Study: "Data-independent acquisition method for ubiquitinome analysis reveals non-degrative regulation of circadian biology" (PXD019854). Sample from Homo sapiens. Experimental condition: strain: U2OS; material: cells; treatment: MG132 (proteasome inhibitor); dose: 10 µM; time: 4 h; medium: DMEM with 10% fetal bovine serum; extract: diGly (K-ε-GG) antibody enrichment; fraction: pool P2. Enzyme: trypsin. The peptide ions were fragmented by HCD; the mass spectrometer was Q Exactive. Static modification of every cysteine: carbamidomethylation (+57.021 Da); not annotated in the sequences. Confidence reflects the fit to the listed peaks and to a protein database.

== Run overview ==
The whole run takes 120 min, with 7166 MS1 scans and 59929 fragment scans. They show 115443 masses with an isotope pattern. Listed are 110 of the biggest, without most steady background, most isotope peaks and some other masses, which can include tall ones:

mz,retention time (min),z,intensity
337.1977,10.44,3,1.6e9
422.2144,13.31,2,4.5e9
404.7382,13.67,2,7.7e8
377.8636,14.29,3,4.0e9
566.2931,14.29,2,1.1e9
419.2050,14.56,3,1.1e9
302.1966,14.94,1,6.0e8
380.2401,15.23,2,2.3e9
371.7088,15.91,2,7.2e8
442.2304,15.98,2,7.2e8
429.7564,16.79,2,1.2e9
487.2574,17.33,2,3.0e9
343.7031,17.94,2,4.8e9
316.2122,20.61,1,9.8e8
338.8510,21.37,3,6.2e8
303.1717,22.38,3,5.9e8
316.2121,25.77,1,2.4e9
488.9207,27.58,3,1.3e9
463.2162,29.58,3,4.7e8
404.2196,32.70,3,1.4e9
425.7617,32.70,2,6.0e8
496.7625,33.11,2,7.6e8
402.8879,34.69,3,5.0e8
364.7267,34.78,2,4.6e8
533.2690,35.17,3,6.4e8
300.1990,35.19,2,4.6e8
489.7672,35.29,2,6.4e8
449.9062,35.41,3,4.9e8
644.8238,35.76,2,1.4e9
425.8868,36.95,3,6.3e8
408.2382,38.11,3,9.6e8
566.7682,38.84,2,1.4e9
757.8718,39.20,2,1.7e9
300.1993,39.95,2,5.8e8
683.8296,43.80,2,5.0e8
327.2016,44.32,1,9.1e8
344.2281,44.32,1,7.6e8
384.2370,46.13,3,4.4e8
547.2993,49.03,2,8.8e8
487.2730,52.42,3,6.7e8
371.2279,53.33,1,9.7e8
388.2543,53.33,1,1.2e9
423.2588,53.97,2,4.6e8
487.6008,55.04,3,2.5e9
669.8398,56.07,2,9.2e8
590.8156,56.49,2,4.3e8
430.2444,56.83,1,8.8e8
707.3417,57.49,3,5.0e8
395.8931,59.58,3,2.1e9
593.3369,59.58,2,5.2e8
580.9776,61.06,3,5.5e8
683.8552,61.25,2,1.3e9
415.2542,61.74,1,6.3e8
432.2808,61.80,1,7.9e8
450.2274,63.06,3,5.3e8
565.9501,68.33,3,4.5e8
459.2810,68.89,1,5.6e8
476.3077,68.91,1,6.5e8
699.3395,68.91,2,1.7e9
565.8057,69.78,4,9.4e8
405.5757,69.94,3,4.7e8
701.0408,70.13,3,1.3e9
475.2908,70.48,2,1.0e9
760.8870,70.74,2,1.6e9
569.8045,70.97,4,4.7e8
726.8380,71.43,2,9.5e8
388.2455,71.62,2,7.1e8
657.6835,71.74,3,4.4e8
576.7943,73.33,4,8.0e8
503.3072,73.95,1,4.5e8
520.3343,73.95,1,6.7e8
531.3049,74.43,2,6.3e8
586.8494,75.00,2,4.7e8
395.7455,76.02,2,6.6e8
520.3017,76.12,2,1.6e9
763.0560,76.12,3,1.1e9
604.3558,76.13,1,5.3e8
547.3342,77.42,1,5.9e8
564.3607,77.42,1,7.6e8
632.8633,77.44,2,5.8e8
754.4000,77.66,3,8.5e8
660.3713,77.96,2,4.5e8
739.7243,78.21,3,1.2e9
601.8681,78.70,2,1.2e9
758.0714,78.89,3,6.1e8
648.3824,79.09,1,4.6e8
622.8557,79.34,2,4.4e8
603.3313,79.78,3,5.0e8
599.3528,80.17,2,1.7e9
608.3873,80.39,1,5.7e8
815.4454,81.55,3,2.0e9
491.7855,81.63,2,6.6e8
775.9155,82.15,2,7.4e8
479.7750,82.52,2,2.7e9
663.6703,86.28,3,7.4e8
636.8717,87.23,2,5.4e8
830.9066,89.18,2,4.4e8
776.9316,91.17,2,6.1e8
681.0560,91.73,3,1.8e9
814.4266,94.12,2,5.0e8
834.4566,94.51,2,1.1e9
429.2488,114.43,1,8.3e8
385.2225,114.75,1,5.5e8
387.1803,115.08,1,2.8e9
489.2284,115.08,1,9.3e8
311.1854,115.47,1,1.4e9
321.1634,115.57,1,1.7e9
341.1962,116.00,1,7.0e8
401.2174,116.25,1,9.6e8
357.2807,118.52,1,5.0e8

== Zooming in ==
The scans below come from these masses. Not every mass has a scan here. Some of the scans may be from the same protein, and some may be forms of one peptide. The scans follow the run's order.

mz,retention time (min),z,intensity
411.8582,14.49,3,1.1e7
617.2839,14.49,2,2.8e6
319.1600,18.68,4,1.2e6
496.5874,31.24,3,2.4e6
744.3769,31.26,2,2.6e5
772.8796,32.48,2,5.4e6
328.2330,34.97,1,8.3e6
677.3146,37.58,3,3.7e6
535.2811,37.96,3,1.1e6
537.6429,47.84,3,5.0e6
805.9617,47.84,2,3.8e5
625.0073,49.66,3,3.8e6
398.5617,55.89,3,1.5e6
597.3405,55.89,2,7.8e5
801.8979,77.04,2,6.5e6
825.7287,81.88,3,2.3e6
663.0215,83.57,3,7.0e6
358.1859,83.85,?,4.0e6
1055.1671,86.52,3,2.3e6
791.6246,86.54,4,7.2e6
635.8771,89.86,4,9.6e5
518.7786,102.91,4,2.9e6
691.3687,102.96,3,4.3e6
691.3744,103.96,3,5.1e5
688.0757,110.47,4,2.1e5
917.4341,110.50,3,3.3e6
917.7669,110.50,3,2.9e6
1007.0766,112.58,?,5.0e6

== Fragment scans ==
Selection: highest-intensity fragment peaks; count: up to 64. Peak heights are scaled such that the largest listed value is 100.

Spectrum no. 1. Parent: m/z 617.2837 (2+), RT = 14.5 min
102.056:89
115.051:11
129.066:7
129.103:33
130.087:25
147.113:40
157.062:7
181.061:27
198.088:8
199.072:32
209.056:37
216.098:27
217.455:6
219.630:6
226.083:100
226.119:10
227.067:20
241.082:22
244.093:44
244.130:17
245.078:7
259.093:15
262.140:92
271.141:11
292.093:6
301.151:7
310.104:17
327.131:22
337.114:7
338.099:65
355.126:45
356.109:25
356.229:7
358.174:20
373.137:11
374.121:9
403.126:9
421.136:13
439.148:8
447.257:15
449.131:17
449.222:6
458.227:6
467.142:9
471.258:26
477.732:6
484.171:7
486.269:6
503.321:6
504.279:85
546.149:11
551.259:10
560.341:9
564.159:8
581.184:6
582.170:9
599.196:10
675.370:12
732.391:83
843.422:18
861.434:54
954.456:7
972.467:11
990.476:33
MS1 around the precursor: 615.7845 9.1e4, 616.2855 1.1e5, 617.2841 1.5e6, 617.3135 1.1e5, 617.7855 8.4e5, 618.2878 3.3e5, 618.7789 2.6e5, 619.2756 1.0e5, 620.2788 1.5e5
Potential peptides:
1. ENEEDLK(+114.04)DK, good, 95%
Identified fragments: 102.056 is a_1, 129.103 is y_1-18, 130.087 is y_1-17, 147.113 is y_1, 216.098 is a_2, 226.083 is b_2-18, 227.067 is b_2-17, 241.082 is int EE-18, 244.093 is b_2, 244.130 is y_2-18, 245.078 is int ED, 259.093 is int EE, 262.140 is y_2, 355.126 is b_3-18, 356.109 is b_3-17, 356.229 is int LK(+114.04), 358.174 is int K(+114.04)D, 373.137 is b_3, 374.121 is int EED, 471.258 is int DLK(+114.04), 484.171 is b_4-18, 486.269 is y_3-18, 504.279 is y_3, 599.196 is b_5-18, 732.391 is y_5, 843.422 is y_6-18, 861.434 is y_6, 972.467 is y_7-18, 990.476 is y_7

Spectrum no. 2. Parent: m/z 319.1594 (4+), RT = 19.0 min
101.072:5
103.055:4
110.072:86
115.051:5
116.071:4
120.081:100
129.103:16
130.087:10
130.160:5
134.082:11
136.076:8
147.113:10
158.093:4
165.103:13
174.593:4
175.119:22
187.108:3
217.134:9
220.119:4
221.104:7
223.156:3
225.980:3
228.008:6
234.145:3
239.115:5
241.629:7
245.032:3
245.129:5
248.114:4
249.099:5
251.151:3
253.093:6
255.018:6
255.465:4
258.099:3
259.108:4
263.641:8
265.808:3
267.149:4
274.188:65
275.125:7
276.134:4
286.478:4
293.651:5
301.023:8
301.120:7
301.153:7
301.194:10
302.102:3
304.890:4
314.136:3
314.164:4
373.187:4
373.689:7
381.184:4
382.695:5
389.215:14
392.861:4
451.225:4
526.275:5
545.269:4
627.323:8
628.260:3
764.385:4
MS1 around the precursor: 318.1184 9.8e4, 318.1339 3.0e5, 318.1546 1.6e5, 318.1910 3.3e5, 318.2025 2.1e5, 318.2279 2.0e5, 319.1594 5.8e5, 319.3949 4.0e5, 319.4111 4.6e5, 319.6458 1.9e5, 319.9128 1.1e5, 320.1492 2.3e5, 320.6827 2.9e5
Potential peptides:
1. PFQHHTHDVR, firm, 99%
Identified fragments: 101.072 is immonium Q, 110.072 is immonium H, 120.081 is immonium F, 158.093 is y_1-17, 175.119 is y_1, 217.134 is a_2, 221.104 is int HT-18, 239.115 is int HT, 245.129 is b_2, 253.093 is int HD, 255.465 is y_6^3+, 263.641 is y_4^2+, 274.188 is y_2, 275.125 is int HH, 276.134 is int FQ, 301.153 is y_7^3+, 314.164 is y_5^2+, 373.187 is b_3, 373.689 is y_6-18^2+, 382.695 is y_6^2+, 389.215 is y_3, 392.861 is y_9^3+, 451.225 is y_7^2+, 526.275 is y_4, 627.323 is y_5, 764.385 is y_6

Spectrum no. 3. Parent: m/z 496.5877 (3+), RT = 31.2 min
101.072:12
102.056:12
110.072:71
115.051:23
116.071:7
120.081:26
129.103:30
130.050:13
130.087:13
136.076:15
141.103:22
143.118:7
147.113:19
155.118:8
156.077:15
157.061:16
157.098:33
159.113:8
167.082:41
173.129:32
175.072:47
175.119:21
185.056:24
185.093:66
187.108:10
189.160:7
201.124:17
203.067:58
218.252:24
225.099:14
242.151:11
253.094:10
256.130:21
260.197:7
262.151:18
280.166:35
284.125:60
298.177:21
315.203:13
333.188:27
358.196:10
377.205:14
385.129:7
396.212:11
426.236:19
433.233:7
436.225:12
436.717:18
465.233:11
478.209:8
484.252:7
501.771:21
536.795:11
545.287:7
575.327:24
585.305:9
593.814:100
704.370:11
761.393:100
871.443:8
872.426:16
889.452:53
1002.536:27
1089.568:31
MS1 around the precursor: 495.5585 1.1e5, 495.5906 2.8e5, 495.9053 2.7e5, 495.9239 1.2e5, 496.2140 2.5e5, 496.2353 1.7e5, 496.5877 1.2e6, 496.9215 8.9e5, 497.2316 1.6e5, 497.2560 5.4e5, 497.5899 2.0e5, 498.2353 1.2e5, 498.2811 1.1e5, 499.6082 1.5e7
Potential peptides:
1. DSVPSLQGEK(+114.04)ASR, firm, 99%
Identified fragments: 101.072 is immonium Q, 102.056 is immonium E, 157.098 is int PS-28, 159.113 is int SV-28, 167.082 is int PS-18, 173.129 is int SL-28, 175.072 is a_2, 175.119 is y_1, 185.056 is b_2-18, 185.093 is int PS, 187.108 is int SV, 201.124 is int SL, 203.067 is b_2, 242.151 is int LQ, 262.151 is y_2, 280.166 is int PSL-18, 284.125 is b_3-18, 298.177 is int PSL, 333.188 is y_3, 396.212 is y_10^3+, 426.236 is int PSLQ, 436.225 is y_7-18^2+, 436.717 is y_7-17^2+, 501.771 is y_8^2+, 545.287 is y_9^2+, 575.327 is y_4, 585.305 is y_10-17^2+, 593.814 is y_10^2+, 704.370 is y_5, 761.393 is y_6, 871.443 is y_7-18, 872.426 is y_7-17, 889.452 is y_7, 1002.536 is y_8, 1089.568 is y_9

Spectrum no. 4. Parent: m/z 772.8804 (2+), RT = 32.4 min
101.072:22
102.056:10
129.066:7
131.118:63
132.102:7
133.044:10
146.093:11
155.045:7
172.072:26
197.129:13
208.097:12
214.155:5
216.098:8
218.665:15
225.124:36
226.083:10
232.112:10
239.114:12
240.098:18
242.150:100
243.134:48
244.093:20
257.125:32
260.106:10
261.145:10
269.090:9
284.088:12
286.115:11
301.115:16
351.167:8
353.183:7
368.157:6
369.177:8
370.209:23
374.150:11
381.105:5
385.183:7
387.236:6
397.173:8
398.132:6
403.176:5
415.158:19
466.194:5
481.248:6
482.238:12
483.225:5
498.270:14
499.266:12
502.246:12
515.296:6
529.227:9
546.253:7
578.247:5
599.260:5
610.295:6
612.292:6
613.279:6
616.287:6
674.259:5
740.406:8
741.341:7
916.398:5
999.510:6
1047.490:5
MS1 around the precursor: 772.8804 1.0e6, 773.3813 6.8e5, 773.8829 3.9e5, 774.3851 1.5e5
Potential peptides:
1. LQQQK(+114.04)CVNGNEL, firm, 99%
Identified fragments: 101.072 is immonium Q, 102.056 is immonium E, 132.102 is y_1, 133.044 is immonium C(cam), 214.155 is a_2, 225.124 is b_2-17, 242.150 is b_2, 243.134 is y_2-18, 261.145 is y_2, 286.115 is int NGN, 301.115 is int GNE, 353.183 is b_3-17, 370.209 is b_3, 374.150 is int CVN, 385.183 is int QQQ, 415.158 is int NGNE, 498.270 is b_4, 499.266 is int QQK(+114.04), 502.246 is int K(+114.04)CV, 529.227 is y_5-17, 546.253 is y_5, 616.287 is int K(+114.04)CVN, 740.406 is b_5, 999.510 is b_7, 1047.490 is y_8

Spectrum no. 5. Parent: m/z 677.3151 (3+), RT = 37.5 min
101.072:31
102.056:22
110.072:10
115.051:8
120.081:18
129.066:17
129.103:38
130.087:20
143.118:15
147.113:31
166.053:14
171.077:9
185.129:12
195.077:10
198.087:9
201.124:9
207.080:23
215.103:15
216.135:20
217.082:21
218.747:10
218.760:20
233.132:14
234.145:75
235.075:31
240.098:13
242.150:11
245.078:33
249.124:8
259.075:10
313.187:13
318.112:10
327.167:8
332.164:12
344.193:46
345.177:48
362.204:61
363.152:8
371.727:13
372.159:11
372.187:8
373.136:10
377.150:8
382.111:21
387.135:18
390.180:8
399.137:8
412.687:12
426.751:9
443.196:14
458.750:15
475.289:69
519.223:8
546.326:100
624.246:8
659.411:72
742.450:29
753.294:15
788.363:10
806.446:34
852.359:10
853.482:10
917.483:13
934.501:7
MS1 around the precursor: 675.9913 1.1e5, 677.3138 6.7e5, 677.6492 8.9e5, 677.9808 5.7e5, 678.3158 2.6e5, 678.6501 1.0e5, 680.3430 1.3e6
Potential peptides: no reliable match

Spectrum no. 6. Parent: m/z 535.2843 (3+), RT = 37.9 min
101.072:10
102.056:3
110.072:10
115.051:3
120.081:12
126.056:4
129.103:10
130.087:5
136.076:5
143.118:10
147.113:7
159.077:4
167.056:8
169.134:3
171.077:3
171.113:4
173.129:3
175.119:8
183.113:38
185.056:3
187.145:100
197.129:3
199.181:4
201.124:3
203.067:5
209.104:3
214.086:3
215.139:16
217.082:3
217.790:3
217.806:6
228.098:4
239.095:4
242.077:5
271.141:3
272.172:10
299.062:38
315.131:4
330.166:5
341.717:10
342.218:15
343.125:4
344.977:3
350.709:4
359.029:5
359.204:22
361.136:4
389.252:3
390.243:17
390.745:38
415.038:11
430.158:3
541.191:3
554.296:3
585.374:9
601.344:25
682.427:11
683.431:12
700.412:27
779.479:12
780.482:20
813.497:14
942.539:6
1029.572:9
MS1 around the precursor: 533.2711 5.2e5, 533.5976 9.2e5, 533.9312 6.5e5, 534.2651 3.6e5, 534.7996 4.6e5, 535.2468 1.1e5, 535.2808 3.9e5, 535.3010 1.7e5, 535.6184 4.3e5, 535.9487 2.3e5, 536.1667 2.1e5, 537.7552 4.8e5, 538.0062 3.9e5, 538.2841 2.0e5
Potential peptides:
1. TLDSGTSEIVK(+114.04)SPR, firm, 99%
Identified fragments: 102.056 is immonium E, 175.119 is y_1, 187.145 is a_2, 197.129 is b_2-18, 215.139 is b_2, 272.172 is y_2, 330.166 is b_3, 350.709 is y_5^2+, 359.204 is y_3, 361.136 is int DSGT, 601.344 is y_4, 700.412 is y_5, 813.497 is y_6, 942.539 is y_7, 1029.572 is y_8

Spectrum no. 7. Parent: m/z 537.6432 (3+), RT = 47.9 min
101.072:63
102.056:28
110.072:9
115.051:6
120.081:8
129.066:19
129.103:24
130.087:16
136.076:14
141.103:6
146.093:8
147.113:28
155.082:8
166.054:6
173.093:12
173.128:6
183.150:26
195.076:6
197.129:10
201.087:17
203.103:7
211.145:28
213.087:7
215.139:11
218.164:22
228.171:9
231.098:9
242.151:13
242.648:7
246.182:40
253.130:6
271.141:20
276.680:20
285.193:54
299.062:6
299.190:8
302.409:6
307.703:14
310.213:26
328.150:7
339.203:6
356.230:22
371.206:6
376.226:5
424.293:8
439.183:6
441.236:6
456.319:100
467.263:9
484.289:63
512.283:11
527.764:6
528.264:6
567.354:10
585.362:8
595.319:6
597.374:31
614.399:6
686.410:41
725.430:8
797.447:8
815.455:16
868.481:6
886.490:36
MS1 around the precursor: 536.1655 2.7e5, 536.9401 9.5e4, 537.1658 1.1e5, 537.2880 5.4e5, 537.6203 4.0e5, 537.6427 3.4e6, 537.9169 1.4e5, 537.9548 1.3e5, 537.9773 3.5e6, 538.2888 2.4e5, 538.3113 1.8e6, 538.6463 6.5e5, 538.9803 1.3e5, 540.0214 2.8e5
Potential peptides:
1. LK(+114.04)QLQAETEPIVK, firm, 99%
Identified fragments: 101.072 is immonium Q, 102.056 is immonium E, 129.103 is y_1-18, 130.087 is y_1-17, 147.113 is y_1, 173.093 is int AE-28, 183.150 is int PI-28, 201.087 is int AE, 203.103 is int ET-28, 211.145 is int PI, 213.087 is int ET-18, 228.171 is y_2-18, 231.098 is int ET, 242.151 is int QL, 242.648 is b_3^2+, 246.182 is y_2, 299.190 is b_4^2+, 310.213 is int PIV, 328.150 is int TEP, 339.203 is b_2-17, 356.230 is b_2, 371.206 is int K(+114.04)Q, 441.236 is int TEPI, 456.319 is y_4, 467.263 is b_3-17, 484.289 is b_3, 567.354 is y_5-18, 585.362 is y_5, 597.374 is b_4, 686.410 is y_6, 725.430 is b_5, 797.447 is y_7-18, 815.455 is y_7, 868.481 is y_8-18, 886.490 is y_8

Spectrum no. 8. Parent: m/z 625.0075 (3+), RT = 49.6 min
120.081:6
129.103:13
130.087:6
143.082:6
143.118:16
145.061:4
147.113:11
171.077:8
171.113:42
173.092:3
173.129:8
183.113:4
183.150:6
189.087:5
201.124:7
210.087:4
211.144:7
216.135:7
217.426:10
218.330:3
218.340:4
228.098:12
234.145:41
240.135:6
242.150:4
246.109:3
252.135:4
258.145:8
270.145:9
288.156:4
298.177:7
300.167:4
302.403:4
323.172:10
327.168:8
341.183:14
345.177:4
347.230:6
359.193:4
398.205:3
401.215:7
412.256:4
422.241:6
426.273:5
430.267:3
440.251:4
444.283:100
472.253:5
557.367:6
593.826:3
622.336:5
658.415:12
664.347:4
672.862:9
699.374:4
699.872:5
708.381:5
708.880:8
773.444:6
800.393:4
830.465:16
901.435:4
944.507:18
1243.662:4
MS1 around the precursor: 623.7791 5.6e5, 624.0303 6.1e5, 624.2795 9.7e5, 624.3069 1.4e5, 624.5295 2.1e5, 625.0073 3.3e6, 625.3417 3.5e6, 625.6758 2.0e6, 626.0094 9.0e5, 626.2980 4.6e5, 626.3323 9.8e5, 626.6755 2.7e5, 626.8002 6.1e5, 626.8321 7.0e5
Potential peptides:
1. LGSTVATGK(+114.04)NGDTLPLSK, firm, 99%
Identified fragments: 129.103 is y_1-18, 130.087 is y_1-17, 143.118 is a_2, 145.061 is int GS, 147.113 is y_1, 171.077 is int ST-18, 171.113 is b_2, 173.092 is int AT, 173.129 is int TV-28, 183.113 is int TV-18, 183.150 is int LP-28, 189.087 is int ST, 201.124 is int TV, 211.144 is int LP, 216.135 is y_2-18, 228.098 is int GST-18, 234.145 is y_2, 240.135 is b_3-18, 246.109 is int GST, 258.145 is b_3, 270.145 is int STV-18, 288.156 is int STV, 298.177 is int PLS, 300.167 is int GK(+114.04), 341.183 is b_4-18, 345.177 is int GSTV, 347.230 is y_3, 359.193 is b_4, 401.215 is int TGK(+114.04), 426.273 is y_4-18, 440.251 is b_5-18, 444.283 is y_4, 472.253 is int ATGK(+114.04), 557.367 is y_5, 593.826 is y_10^2+, 622.336 is y_11^2+, 658.415 is y_6, 664.347 is y_12-17^2+, 672.862 is y_12^2+, 699.374 is y_13-18^2+, 699.872 is y_13-17^2+, 708.381 is y_13^2+, 708.880 is y_13^2+ isotope, 773.444 is y_7, 830.465 is y_8, 944.507 is y_9, 1243.662 is y_11

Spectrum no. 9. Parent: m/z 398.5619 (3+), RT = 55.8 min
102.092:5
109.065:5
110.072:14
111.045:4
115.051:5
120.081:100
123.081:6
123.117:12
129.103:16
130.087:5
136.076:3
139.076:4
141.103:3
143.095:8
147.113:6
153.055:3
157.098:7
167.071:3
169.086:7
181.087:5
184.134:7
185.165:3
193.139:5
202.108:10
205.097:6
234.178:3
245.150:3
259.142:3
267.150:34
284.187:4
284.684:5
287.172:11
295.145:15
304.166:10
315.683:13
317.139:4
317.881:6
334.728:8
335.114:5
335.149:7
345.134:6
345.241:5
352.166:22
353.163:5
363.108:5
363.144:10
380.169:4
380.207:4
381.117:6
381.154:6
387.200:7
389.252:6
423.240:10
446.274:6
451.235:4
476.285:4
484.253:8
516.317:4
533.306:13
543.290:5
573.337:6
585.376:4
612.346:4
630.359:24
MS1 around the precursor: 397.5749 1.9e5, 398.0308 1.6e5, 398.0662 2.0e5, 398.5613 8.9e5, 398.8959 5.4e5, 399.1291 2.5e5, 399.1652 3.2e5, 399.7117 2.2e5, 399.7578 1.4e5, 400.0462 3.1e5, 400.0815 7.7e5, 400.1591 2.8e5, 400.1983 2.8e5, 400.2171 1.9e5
Potential peptides:
1. FFGVIPSGK(+114.04)K, firm, 99%
Identified fragments: 120.081 is immonium F, 129.103 is y_1-18, 130.087 is y_1-17, 147.113 is y_1, 157.098 is int GV, 205.097 is int FG, 267.150 is a_2, 295.145 is b_2, 304.166 is int FGV, 315.683 is y_5^2+, 352.166 is b_3, 387.200 is int SGK(+114.04), 389.252 is y_2, 423.240 is a_4, 446.274 is y_3, 451.235 is b_4, 484.253 is int PSGK(+114.04), 533.306 is y_4, 612.346 is y_5-18, 630.359 is y_5

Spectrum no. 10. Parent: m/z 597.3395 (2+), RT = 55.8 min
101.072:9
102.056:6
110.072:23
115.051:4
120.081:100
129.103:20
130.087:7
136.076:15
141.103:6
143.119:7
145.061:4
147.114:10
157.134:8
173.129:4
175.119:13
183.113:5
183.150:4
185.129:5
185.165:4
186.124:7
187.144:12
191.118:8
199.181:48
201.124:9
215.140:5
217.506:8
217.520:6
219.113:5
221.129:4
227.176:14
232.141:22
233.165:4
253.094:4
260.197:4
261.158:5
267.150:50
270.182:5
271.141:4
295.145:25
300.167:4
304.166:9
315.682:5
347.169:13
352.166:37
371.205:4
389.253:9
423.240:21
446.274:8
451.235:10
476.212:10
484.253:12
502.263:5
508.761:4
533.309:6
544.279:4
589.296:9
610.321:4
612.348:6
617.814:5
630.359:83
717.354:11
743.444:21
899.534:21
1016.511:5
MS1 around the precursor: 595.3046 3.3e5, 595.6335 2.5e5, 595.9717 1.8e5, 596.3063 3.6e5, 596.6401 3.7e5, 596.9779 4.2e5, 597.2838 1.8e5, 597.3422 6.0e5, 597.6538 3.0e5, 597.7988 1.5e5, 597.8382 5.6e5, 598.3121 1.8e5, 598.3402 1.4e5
The same neutral mass as scan 9, at another charge and at about the same time. Recurring here: scan 9's b_3, b_4, y_1, y_2, y_3, y_4, y_5 and y_5^2+.
Potential peptides:
1. FFGVIPSGK(+114.04)K, firm, 99%
Identified fragments: 120.081 is immonium F, 129.103 is y_1-18, 130.087 is y_1-17, 145.061 is int SG, 147.114 is y_1, 267.150 is a_2, 270.182 is int GVI, 295.145 is b_2, 300.167 is int GK(+114.04), 304.166 is int FGV, 315.682 is y_5^2+, 352.166 is b_3, 389.253 is y_2, 423.240 is a_4, 446.274 is y_3, 451.235 is b_4, 484.253 is int PSGK(+114.04), 533.309 is y_4, 612.348 is y_5-18, 630.359 is y_5, 743.444 is y_6, 899.534 is y_8

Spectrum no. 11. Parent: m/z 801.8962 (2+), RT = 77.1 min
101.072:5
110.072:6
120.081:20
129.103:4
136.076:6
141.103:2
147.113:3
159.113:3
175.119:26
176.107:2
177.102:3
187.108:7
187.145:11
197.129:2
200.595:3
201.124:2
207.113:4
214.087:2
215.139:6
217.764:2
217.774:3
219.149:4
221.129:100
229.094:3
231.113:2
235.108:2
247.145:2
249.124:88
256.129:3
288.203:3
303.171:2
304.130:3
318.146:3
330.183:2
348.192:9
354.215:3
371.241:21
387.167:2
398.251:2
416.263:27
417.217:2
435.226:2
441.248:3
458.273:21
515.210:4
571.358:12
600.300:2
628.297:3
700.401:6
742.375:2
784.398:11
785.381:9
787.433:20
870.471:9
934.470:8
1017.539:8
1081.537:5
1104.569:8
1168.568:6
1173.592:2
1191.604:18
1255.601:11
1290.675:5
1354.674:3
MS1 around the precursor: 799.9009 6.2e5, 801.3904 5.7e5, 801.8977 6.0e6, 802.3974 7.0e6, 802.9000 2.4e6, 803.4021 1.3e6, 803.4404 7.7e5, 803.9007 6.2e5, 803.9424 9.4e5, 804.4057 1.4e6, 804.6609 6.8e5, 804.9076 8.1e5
Potential peptides:
1. TFVSSFM(+15.99)SELSPVR, firm, 99%
Identified fragments: 120.081 is immonium F, 159.113 is int VS-28, 175.119 is y_1, 187.108 is int VS, 197.129 is int PV, 201.124 is int LS, 207.113 is int SF-28, 219.149 is int FV-28, 221.129 is a_2, 231.113 is b_2-18, 235.108 is int SF, 247.145 is int FV, 249.124 is b_2, 330.183 is b_3-18, 348.192 is b_3, 354.215 is y_3-17, 371.241 is y_3, 417.217 is b_4-18, 435.226 is b_4, 441.248 is y_4-17, 458.273 is y_4, 571.358 is y_5, 700.401 is y_6, 742.375 is y_13-18^2+, 787.433 is y_7, 870.471 is y_8-64, 934.470 is y_8, 1017.539 is y_9-64, 1081.537 is y_9, 1104.569 is y_10-64, 1168.568 is y_10, 1191.604 is y_11-64, 1255.601 is y_11, 1290.675 is y_12-64, 1354.674 is y_12

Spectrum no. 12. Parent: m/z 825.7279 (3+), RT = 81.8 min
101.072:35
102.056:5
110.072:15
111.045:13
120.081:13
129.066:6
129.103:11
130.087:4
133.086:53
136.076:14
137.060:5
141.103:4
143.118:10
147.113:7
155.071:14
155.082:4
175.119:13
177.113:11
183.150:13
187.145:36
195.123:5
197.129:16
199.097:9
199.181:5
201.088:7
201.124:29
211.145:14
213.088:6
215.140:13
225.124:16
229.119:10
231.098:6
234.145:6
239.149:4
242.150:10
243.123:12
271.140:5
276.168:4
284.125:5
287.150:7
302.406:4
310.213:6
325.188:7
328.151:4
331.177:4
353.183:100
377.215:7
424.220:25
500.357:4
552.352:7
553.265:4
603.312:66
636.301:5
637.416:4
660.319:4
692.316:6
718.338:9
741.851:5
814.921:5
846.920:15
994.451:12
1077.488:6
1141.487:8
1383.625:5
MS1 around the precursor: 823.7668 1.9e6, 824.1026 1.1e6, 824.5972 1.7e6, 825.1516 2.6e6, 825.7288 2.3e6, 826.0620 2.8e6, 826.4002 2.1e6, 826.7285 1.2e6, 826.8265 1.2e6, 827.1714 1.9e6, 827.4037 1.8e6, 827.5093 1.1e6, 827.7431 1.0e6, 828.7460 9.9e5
Potential peptides:
1. (-17.03)-QLQAETEPIVK(+114.04)M(+15.99)FEDPETTR, firm, 99%
Identified fragments: 101.072 is immonium Q, 102.056 is immonium E, 120.081 is immonium F, 175.119 is y_1, 183.150 is int PI-28, 197.129 is a_2, 201.088 is int AE, 211.145 is int PI, 213.088 is int DP, 225.124 is b_2, 231.098 is int ET, 242.150 is int LQ, 276.168 is y_2, 310.213 is int PIV, 325.188 is a_3, 328.151 is int TEP, 353.183 is b_3, 377.215 is y_3, 424.220 is b_4, 552.352 is int PIVK(+114.04), 553.265 is b_5, 603.312 is y_5, 636.301 is b_6-18, 660.319 is y_10-64^2+, 692.316 is y_10^2+, 718.338 is y_6, 741.851 is y_11^2+, 814.921 is y_13-64^2+, 846.920 is y_13^2+, 994.451 is y_8, 1077.488 is y_9-64, 1141.487 is y_9, 1383.625 is y_10

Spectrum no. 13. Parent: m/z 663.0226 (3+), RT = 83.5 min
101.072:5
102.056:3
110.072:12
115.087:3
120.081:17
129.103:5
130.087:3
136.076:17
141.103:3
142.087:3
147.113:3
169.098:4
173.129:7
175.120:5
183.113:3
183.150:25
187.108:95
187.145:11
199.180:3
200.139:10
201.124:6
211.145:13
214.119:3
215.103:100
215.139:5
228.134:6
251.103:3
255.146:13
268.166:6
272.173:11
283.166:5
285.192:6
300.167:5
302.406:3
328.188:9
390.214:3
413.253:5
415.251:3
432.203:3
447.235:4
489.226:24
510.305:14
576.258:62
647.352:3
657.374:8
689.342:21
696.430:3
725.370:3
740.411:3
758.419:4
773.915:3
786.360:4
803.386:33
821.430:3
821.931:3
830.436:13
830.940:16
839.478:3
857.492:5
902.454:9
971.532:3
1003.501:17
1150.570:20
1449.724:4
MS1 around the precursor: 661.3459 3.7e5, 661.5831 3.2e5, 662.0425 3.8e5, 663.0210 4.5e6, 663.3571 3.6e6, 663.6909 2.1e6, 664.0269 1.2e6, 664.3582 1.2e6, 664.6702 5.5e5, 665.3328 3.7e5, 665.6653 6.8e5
Potential peptides:
1. DVLPLGK(+114.04)FTVNLSGCPR, firm, 99%
Identified fragments: 120.081 is immonium F, 173.129 is int TV-28, 175.120 is y_1, 183.113 is int TV-18, 183.150 is int LP-28, 187.108 is a_2, 200.139 is int NL-28, 201.124 is int TV, 211.145 is int LP, 214.119 is int VN, 215.103 is b_2, 228.134 is int NL, 255.146 is y_2-17, 268.166 is int PLG, 272.173 is y_2, 300.167 is int GK(+114.04), 328.188 is b_3, 390.214 is int K(+114.04)F, 413.253 is int LGK(+114.04), 432.203 is y_3, 447.235 is int GK(+114.04)F, 489.226 is y_4, 510.305 is int PLGK(+114.04), 576.258 is y_5, 657.374 is int PLGK(+114.04)F, 689.342 is y_6, 725.370 is y_12^2+, 758.419 is int PLGK(+114.04)FT, 786.360 is y_7-17, 803.386 is y_7, 821.430 is y_14-18^2+, 821.931 is y_14-17^2+, 830.436 is y_14^2+, 830.940 is y_14^2+ isotope, 902.454 is y_8, 1003.501 is y_9, 1150.570 is y_10, 1449.724 is y_12

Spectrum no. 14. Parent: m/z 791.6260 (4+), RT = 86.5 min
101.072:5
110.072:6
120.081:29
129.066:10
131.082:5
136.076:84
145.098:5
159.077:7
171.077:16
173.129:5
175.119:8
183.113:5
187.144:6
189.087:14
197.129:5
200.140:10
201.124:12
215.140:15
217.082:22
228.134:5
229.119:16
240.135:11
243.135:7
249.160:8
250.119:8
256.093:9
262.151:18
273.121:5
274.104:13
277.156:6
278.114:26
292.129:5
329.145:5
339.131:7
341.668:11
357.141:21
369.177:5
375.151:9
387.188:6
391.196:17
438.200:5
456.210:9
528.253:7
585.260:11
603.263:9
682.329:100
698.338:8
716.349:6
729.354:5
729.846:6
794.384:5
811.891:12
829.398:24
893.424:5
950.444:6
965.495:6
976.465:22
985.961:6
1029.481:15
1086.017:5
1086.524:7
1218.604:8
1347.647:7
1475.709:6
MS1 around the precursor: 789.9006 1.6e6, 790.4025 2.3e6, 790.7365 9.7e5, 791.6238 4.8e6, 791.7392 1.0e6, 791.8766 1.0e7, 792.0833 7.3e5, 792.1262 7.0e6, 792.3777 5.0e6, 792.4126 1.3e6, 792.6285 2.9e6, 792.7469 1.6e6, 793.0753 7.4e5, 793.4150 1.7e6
Potential peptides:
1. TDGTVEIYNLSANYFQEK(+114.04)FFPGHESR, firm, 99%
Identified fragments: 101.072 is immonium Q, 110.072 is immonium H, 120.081 is immonium F, 131.082 is int GT-28, 136.076 is immonium Y, 159.077 is int GT, 173.129 is int TV-28, 175.119 is y_1, 183.113 is int TV-18, 189.087 is a_2, 200.140 is int NL-28, 201.124 is int TV, 215.140 is int EI-28, 217.082 is b_2, 228.134 is int NL, 229.119 is int VE, 243.135 is int EI, 249.160 is int IY-28, 250.119 is int YN-28, 256.093 is b_3-18, 262.151 is y_2, 273.121 is int SAN, 274.104 is b_3, 277.156 is int IY, 278.114 is int YN, 341.668 is y_6^2+, 357.141 is b_4-18, 375.151 is b_4, 387.188 is int GTVE, 391.196 is y_3, 456.210 is b_5-18, 528.253 is y_4, 603.263 is b_6, 682.329 is y_6, 698.338 is b_7-18, 716.349 is b_7, 729.354 is y_11-18^2+, 729.846 is y_11-17^2+, 811.891 is y_12^2+, 829.398 is y_7, 893.424 is y_13^2+, 950.444 is y_14^2+, 976.465 is y_8, 985.961 is y_15^2+, 1029.481 is y_16^2+, 1086.017 is y_17^2+, 1086.524 is y_17^2+ isotope, 1218.604 is y_9, 1347.647 is y_10, 1475.709 is y_11

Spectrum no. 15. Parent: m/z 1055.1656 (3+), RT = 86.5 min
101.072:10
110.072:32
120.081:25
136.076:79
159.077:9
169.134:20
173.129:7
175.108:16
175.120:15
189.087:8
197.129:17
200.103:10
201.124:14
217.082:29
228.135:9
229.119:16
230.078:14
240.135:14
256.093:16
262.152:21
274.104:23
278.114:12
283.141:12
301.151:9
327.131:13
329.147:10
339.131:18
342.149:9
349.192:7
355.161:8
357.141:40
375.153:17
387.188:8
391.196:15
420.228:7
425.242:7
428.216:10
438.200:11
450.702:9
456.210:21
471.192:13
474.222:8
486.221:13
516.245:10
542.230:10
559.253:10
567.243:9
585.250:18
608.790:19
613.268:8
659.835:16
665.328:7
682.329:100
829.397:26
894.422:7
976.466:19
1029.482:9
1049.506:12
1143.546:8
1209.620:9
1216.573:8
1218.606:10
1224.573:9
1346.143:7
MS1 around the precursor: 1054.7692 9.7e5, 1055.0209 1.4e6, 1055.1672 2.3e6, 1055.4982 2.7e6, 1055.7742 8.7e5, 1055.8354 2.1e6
Same neutral mass as scan 14, at another charge and at about the same time. The peaks in common include scan 14's y_1, y_2, y_3, y_6, y_7, y_8, y_9 and y_16^2+.
Potential peptides:
1. TDGTVEIYNLSANYFQEK(+114.04)FFPGHESR, firm, 99%
Identified fragments: 101.072 is immonium Q, 110.072 is immonium H, 120.081 is immonium F, 136.076 is immonium Y, 159.077 is int GT, 173.129 is int TV-28, 175.120 is y_1, 189.087 is a_2, 201.124 is int TV, 217.082 is b_2, 228.135 is int NL, 229.119 is int VE, 256.093 is b_3-18, 262.152 is y_2, 274.104 is b_3, 278.114 is int YN, 357.141 is b_4-18, 375.153 is b_4, 387.188 is int GTVE, 391.196 is y_3, 456.210 is b_5-18, 474.222 is b_5, 585.250 is b_6-18, 665.328 is y_10-18^2+, 682.329 is y_6, 829.397 is y_7, 976.466 is y_8, 1029.482 is y_16^2+, 1218.606 is y_9, 1224.573 is y_19^2+

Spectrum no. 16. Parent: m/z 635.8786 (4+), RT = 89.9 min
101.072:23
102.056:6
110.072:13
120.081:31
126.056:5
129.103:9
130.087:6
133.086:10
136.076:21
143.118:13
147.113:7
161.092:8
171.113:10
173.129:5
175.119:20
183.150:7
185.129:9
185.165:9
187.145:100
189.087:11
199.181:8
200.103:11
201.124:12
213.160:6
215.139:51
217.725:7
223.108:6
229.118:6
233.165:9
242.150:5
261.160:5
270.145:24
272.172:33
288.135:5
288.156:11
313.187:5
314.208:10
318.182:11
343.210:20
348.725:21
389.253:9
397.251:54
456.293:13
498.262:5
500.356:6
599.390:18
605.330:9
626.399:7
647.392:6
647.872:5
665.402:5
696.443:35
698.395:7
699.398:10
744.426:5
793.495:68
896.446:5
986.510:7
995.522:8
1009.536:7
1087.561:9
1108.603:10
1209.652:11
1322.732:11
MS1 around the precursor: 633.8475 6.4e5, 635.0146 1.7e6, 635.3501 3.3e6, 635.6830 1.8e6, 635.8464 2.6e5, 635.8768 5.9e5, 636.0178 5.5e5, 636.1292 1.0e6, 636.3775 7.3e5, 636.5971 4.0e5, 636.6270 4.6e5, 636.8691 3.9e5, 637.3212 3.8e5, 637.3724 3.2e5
Potential peptides:
1. TLVAVERPLDDIIAQLPPPIK(+114.04)K, good, 90%
Identified fragments: 101.072 is immonium Q, 102.056 is immonium E, 129.103 is y_1-18, 130.087 is y_1-17, 143.118 is int VA-28, 147.113 is y_1, 171.113 is int VA, 185.129 is int IA, 185.165 is int LV-28, 187.145 is a_2, 200.103 is int AQ, 201.124 is int VE-28, 213.160 is int LV, 215.139 is b_2, 229.118 is int VE, 242.150 is int QL, 313.187 is int IAQ, 314.208 is b_3, 348.725 is y_5^2+, 389.253 is y_2, 397.251 is y_6^2+, 599.390 is y_4, 605.330 is b_11^2+, 647.392 is int PPPIK(+114.04), 696.443 is y_5, 793.495 is y_6, 1209.652 is b_11, 1322.732 is b_12
Probably mixed in: TSVLFGLVTGTENQLAPR, charge 3, m/z 635.01; its peaks: 175.119 is y_1, 189.087 is b_2, 272.172 is y_2, 288.156 is b_3, 343.210 is y_3, 456.293 is y_4, 698.395 is y_6

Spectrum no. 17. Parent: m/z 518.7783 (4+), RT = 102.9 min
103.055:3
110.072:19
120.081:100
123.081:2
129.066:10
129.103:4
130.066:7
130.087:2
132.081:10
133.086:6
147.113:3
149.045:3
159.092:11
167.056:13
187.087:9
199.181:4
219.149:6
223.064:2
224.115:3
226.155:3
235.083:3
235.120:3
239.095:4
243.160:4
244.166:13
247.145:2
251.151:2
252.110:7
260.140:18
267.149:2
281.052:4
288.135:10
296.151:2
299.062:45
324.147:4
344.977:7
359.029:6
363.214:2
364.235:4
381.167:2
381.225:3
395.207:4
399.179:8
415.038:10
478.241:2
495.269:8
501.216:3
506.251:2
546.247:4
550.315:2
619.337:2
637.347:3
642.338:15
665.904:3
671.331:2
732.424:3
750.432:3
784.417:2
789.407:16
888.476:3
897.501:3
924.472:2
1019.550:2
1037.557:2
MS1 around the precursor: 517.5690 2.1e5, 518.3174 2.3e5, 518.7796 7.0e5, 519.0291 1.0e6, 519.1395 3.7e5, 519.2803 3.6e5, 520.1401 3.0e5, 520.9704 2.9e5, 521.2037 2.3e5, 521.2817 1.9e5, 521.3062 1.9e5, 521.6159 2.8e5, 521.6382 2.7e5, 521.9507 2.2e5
Potential peptides:
1. TWLIHWSLFVFFNHPK, firm, 99%
Identified fragments: 110.072 is immonium H, 120.081 is immonium F, 129.103 is y_1-18, 130.087 is y_1-17, 147.113 is y_1, 159.092 is immonium W, 219.149 is int FV-28, 224.115 is int NH-28, 226.155 is y_2-18, 235.120 is int HP, 244.166 is y_2, 247.145 is int FV, 251.151 is int IH, 252.110 is int NH, 260.140 is a_2, 288.135 is b_2, 296.151 is int HW-28, 324.147 is int HW, 363.214 is y_3-18, 364.235 is int LIH, 381.225 is y_3, 395.207 is y_6^2+, 399.179 is int FNH, 478.241 is y_4-17, 495.269 is y_4, 546.247 is int FFNH, 550.315 is int WLIH, 642.338 is y_5, 789.407 is y_6, 888.476 is y_7, 924.472 is b_7, 1019.550 is b_8-18, 1037.557 is b_8

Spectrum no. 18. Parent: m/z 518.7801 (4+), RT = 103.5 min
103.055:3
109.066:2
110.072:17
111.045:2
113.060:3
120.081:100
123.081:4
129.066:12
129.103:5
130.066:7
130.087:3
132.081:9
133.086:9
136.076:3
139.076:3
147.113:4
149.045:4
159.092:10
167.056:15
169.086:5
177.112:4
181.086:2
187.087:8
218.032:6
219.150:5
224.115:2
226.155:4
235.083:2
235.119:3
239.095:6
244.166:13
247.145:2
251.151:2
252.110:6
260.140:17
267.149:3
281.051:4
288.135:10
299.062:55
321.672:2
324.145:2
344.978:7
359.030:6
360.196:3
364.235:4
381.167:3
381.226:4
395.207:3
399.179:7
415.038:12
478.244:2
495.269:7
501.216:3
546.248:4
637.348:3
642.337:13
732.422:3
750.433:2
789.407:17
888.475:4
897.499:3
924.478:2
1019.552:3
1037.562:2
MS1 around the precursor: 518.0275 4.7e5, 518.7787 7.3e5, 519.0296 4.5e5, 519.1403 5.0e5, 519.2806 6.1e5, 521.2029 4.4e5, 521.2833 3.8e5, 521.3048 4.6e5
The same precursor as scan 17. Shared peaks include that scan's y_1, y_2, y_3, y_4, y_5, y_6, y_6^2+ and y_7.
Potential peptides:
1. TWLIHWSLFVFFNHPK, firm, 99%
Identified fragments: 110.072 is immonium H, 120.081 is immonium F, 129.103 is y_1-18, 130.087 is y_1-17, 147.113 is y_1, 159.092 is immonium W, 219.150 is int FV-28, 224.115 is int NH-28, 226.155 is y_2-18, 235.119 is int HP, 244.166 is y_2, 247.145 is int FV, 251.151 is int IH, 252.110 is int NH, 260.140 is a_2, 288.135 is b_2, 321.672 is y_5^2+, 324.145 is int HW, 364.235 is int LIH, 381.226 is y_3, 395.207 is y_6^2+, 399.179 is int FNH, 478.244 is y_4-17, 495.269 is y_4, 546.248 is int FFNH, 642.337 is y_5, 789.407 is y_6, 888.475 is y_7, 924.478 is b_7, 1019.552 is b_8-18, 1037.562 is b_8

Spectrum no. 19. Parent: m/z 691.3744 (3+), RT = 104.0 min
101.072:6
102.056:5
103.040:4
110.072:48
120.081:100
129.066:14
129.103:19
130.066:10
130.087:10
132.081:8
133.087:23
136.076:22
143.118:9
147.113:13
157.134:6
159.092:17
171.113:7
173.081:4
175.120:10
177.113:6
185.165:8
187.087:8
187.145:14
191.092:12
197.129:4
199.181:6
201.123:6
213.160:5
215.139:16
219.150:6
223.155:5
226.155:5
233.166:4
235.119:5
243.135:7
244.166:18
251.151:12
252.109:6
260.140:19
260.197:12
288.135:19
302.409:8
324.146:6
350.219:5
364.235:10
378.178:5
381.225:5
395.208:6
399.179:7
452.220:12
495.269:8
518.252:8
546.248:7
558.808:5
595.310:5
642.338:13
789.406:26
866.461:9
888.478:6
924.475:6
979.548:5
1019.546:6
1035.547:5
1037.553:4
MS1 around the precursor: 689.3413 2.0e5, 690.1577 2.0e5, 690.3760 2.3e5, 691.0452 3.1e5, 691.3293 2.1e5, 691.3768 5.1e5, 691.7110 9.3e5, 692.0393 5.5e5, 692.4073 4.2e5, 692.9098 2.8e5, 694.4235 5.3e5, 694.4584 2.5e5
The same neutral mass as scan 18, at another charge. Shared peaks include that scan's y_1, y_2, y_3, y_4, y_5, y_6, y_6^2+ and y_7.
Potential peptides:
1. TWLIHWSLFVFFNHPK, good, 90%
Identified fragments: 110.072 is immonium H, 120.081 is immonium F, 129.103 is y_1-18, 130.087 is y_1-17, 147.113 is y_1, 159.092 is immonium W, 201.123 is int SL, 223.155 is int IH-28, 226.155 is y_2-18, 235.119 is int HP, 244.166 is y_2, 251.151 is int IH, 252.109 is int NH, 260.140 is a_2, 288.135 is b_2, 324.146 is int HW, 364.235 is int LIH, 381.225 is y_3, 395.208 is y_6^2+, 399.179 is int FNH, 495.269 is y_4, 546.248 is int FFNH, 642.338 is y_5, 789.406 is y_6, 888.478 is y_7, 924.475 is b_7, 1019.546 is b_8-18, 1035.547 is y_8, 1037.553 is b_8

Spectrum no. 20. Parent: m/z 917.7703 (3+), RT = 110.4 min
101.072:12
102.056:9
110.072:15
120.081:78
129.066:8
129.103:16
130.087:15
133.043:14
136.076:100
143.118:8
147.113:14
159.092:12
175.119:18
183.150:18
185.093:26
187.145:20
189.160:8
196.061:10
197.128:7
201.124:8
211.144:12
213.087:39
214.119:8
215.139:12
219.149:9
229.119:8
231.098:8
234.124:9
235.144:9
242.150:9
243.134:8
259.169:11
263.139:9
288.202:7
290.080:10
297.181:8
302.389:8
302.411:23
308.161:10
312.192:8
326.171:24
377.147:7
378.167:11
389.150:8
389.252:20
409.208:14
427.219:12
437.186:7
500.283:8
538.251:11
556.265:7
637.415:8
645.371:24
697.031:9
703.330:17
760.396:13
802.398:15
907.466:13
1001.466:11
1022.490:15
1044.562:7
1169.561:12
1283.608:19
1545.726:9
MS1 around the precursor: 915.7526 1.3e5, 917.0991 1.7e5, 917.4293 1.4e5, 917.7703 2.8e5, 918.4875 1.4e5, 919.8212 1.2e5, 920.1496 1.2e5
Potential peptides:
1. DPITEFVECLYVNFDFDGAQK(+114.04)K selected as M+2, firm, 99%
Identified fragments: 101.072 is immonium Q, 102.056 is immonium E, 120.081 is immonium F, 129.066 is int GA, 129.103 is y_1-18, 130.087 is y_1-17, 133.043 is immonium C(cam), 136.076 is immonium Y, 147.113 is y_1, 183.150 is int PI-28, 185.093 is a_2, 187.145 is int IT-28, 197.128 is int IT-18, 201.124 is int VE-28, 211.144 is int PI, 213.087 is b_2, 214.119 is int VN, 215.139 is int IT, 229.119 is int VE, 231.098 is int TE, 235.144 is int YV-28, 263.139 is int YV, 290.080 is int EC, 308.161 is b_3-18, 312.192 is int PIT, 326.171 is b_3, 377.147 is int NFD, 378.167 is int TEF, 389.150 is int VEC, 389.252 is y_2, 409.208 is b_4-18, 427.219 is b_4, 437.186 is int CLY, 500.283 is y_3-17, 538.251 is b_5-18, 556.265 is b_5, 645.371 is y_5, 703.330 is b_6, 760.396 is y_6, 802.398 is b_7, 907.466 is y_7, 1022.490 is y_8, 1169.561 is y_9, 1283.608 is y_10, 1545.726 is y_12

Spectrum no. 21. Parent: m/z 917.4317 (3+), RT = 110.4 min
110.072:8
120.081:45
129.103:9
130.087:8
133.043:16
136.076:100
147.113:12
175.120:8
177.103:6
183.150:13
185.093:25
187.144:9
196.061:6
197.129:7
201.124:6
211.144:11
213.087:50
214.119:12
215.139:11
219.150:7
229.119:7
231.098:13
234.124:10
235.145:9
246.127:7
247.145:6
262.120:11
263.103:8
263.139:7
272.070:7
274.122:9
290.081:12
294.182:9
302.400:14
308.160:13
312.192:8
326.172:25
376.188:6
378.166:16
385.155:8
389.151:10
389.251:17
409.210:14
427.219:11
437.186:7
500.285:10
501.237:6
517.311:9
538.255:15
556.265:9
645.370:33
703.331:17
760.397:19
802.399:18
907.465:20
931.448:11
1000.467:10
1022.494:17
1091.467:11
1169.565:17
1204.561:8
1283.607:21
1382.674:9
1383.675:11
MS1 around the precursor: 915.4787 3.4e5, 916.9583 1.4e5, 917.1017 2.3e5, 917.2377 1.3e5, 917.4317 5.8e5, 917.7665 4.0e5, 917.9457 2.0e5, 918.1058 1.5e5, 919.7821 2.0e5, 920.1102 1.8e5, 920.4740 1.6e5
Potential peptides:
1. DPITEFVECLYVNFDFDGAQK(+114.04)K selected as M+1, firm, 99%
Identified fragments: 120.081 is immonium F, 129.103 is y_1-18, 130.087 is y_1-17, 133.043 is immonium C(cam), 136.076 is immonium Y, 147.113 is y_1, 183.150 is int PI-28, 185.093 is a_2, 187.144 is int IT-28, 197.129 is int IT-18, 201.124 is int VE-28, 211.144 is int PI, 213.087 is b_2, 214.119 is int VN, 215.139 is int IT, 219.150 is int FV-28, 229.119 is int VE, 231.098 is int TE, 234.124 is int NF-28, 235.145 is int YV-28, 246.127 is int CL-28, 247.145 is int FV, 262.120 is int NF, 263.103 is int FD, 263.139 is int YV, 272.070 is int EC-18, 274.122 is int CL, 290.081 is int EC, 294.182 is int PIT-18, 308.160 is b_3-18, 312.192 is int PIT, 326.172 is b_3, 376.188 is int EFV, 378.166 is int TEF, 389.151 is int VEC, 389.251 is y_2, 409.210 is b_4-18, 427.219 is b_4, 437.186 is int CLY, 500.285 is y_3-17, 517.311 is y_3, 538.255 is b_5-18, 556.265 is b_5, 645.370 is y_5, 703.331 is b_6, 760.397 is y_6, 802.399 is b_7, 907.465 is y_7, 931.448 is b_8, 1022.494 is y_8, 1091.467 is b_9, 1169.565 is y_9, 1204.561 is b_10, 1283.607 is y_10, 1382.674 is y_11, 1383.675 is y_11 isotope

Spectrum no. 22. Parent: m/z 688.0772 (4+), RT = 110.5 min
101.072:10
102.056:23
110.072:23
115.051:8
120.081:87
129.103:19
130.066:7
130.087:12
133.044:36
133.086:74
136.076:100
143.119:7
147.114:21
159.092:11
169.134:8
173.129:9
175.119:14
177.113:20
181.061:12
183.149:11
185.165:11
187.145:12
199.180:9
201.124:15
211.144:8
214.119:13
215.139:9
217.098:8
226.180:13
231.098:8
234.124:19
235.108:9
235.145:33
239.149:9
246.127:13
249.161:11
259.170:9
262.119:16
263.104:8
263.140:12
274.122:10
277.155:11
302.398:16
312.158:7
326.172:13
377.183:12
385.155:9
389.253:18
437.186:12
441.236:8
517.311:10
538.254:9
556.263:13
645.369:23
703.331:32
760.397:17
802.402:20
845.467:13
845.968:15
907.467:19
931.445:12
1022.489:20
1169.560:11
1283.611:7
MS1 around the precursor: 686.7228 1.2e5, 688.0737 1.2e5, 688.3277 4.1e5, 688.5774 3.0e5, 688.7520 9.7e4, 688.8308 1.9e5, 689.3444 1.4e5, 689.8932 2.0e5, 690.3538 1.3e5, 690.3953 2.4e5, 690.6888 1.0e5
Potential peptides:
1. DPITEFVECLYVNFDFDGAQK(+114.04)K, firm, 99%
Identified fragments: 101.072 is immonium Q, 102.056 is immonium E, 120.081 is immonium F, 129.103 is y_1-18, 130.087 is y_1-17, 133.044 is immonium C(cam), 136.076 is immonium Y, 147.114 is y_1, 183.149 is int PI-28, 187.145 is int IT-28, 211.144 is int PI, 214.119 is int VN, 215.139 is int IT, 231.098 is int TE, 234.124 is int NF-28, 235.108 is int FD-28, 235.145 is int YV-28, 246.127 is int CL-28, 249.161 is int LY-28, 262.119 is int NF, 263.104 is int FD, 263.140 is int YV, 274.122 is int CL, 277.155 is int LY, 326.172 is b_3, 377.183 is int YVN, 389.253 is y_2, 437.186 is int CLY, 441.236 is int PITE, 517.311 is y_3, 538.254 is b_5-18, 556.263 is b_5, 645.369 is y_5, 703.331 is b_6, 760.397 is y_6, 802.402 is b_7, 907.467 is y_7, 931.445 is b_8, 1022.489 is y_8, 1169.560 is y_9, 1283.611 is y_10

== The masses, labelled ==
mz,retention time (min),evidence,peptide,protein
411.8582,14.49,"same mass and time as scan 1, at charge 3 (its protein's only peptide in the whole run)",ENEEDLK(+114.04)DK,DNAAF5 (rests on one peptide)
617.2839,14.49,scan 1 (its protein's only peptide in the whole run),ENEEDLK(+114.04)DK,DNAAF5 (rests on one peptide)
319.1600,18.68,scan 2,PFQHHTHDVR,UTP4
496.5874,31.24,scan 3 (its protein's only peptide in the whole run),DSVPSLQGEK(+114.04)ASR,MAX (rests on one peptide)
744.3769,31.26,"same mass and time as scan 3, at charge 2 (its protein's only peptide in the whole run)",DSVPSLQGEK(+114.04)ASR,MAX (rests on one peptide)
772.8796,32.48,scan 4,LQQQK(+114.04)CVNGNEL,MCMBP (or a close relative)
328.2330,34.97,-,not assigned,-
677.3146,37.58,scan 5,not assigned,-
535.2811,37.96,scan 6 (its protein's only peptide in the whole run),TLDSGTSEIVK(+114.04)SPR,ESF1 (rests on one peptide)
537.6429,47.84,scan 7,LK(+114.04)QLQAETEPIVK,EIF3E
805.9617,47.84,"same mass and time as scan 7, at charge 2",LK(+114.04)QLQAETEPIVK,EIF3E
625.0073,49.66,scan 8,LGSTVATGK(+114.04)NGDTLPLSK,UTP4
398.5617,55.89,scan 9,FFGVIPSGK(+114.04)K,RFC1
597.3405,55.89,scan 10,FFGVIPSGK(+114.04)K,RFC1
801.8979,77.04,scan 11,TFVSSFM(+15.99)SELSPVR,MCMBP (or a close relative)
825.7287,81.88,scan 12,(-17.03)-QLQAETEPIVK(+114.04)M(+15.99)FEDPETTR,EIF3E
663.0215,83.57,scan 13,DVLPLGK(+114.04)FTVNLSGCPR,MCMBP (or a close relative)
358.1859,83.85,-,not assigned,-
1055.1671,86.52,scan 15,TDGTVEIYNLSANYFQEK(+114.04)FFPGHESR,UTP4
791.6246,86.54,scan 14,TDGTVEIYNLSANYFQEK(+114.04)FFPGHESR,UTP4
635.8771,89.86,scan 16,TLVAVERPLDDIIAQLPPPIK(+114.04)K,UTP4
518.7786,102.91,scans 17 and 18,TWLIHWSLFVFFNHPK,EIF3E
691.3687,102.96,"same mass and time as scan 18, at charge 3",TWLIHWSLFVFFNHPK,EIF3E
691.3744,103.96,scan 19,TWLIHWSLFVFFNHPK,EIF3E
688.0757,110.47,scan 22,DPITEFVECLYVNFDFDGAQK(+114.04)K,EIF3E
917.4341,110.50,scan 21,DPITEFVECLYVNFDFDGAQK(+114.04)K selected as M+1,EIF3E
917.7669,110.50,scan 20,DPITEFVECLYVNFDFDGAQK(+114.04)K selected as M+2,EIF3E
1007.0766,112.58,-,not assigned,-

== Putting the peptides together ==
- Scans 2, 8, 14, 15 and 16: 4 peptides of U3 small nucleolar RNA-associated protein 4 homolog (UTP4, Q969X6). These scans cover residues 36-61, 282-291, 360-377 and 660-681 of its 686 residues.
- Scans 4, 11 and 13: 3 peptides of Isoform 2 of Mini-chromosome maintenance complex-binding protein (MCMBP, Q9BTE3-2). These scans cover residues 333-346, 380-396 and 629-640 of its 640 residues. Each could also come from a close relative.
- Scans 7, 12, 17, 18, 19, 20, 21 and 22: 4 peptides of Eukaryotic translation initiation factor 3 subunit E (EIF3E, P60228). These scans cover residues 81-102, 212-227 and 290-311 of its 445 residues.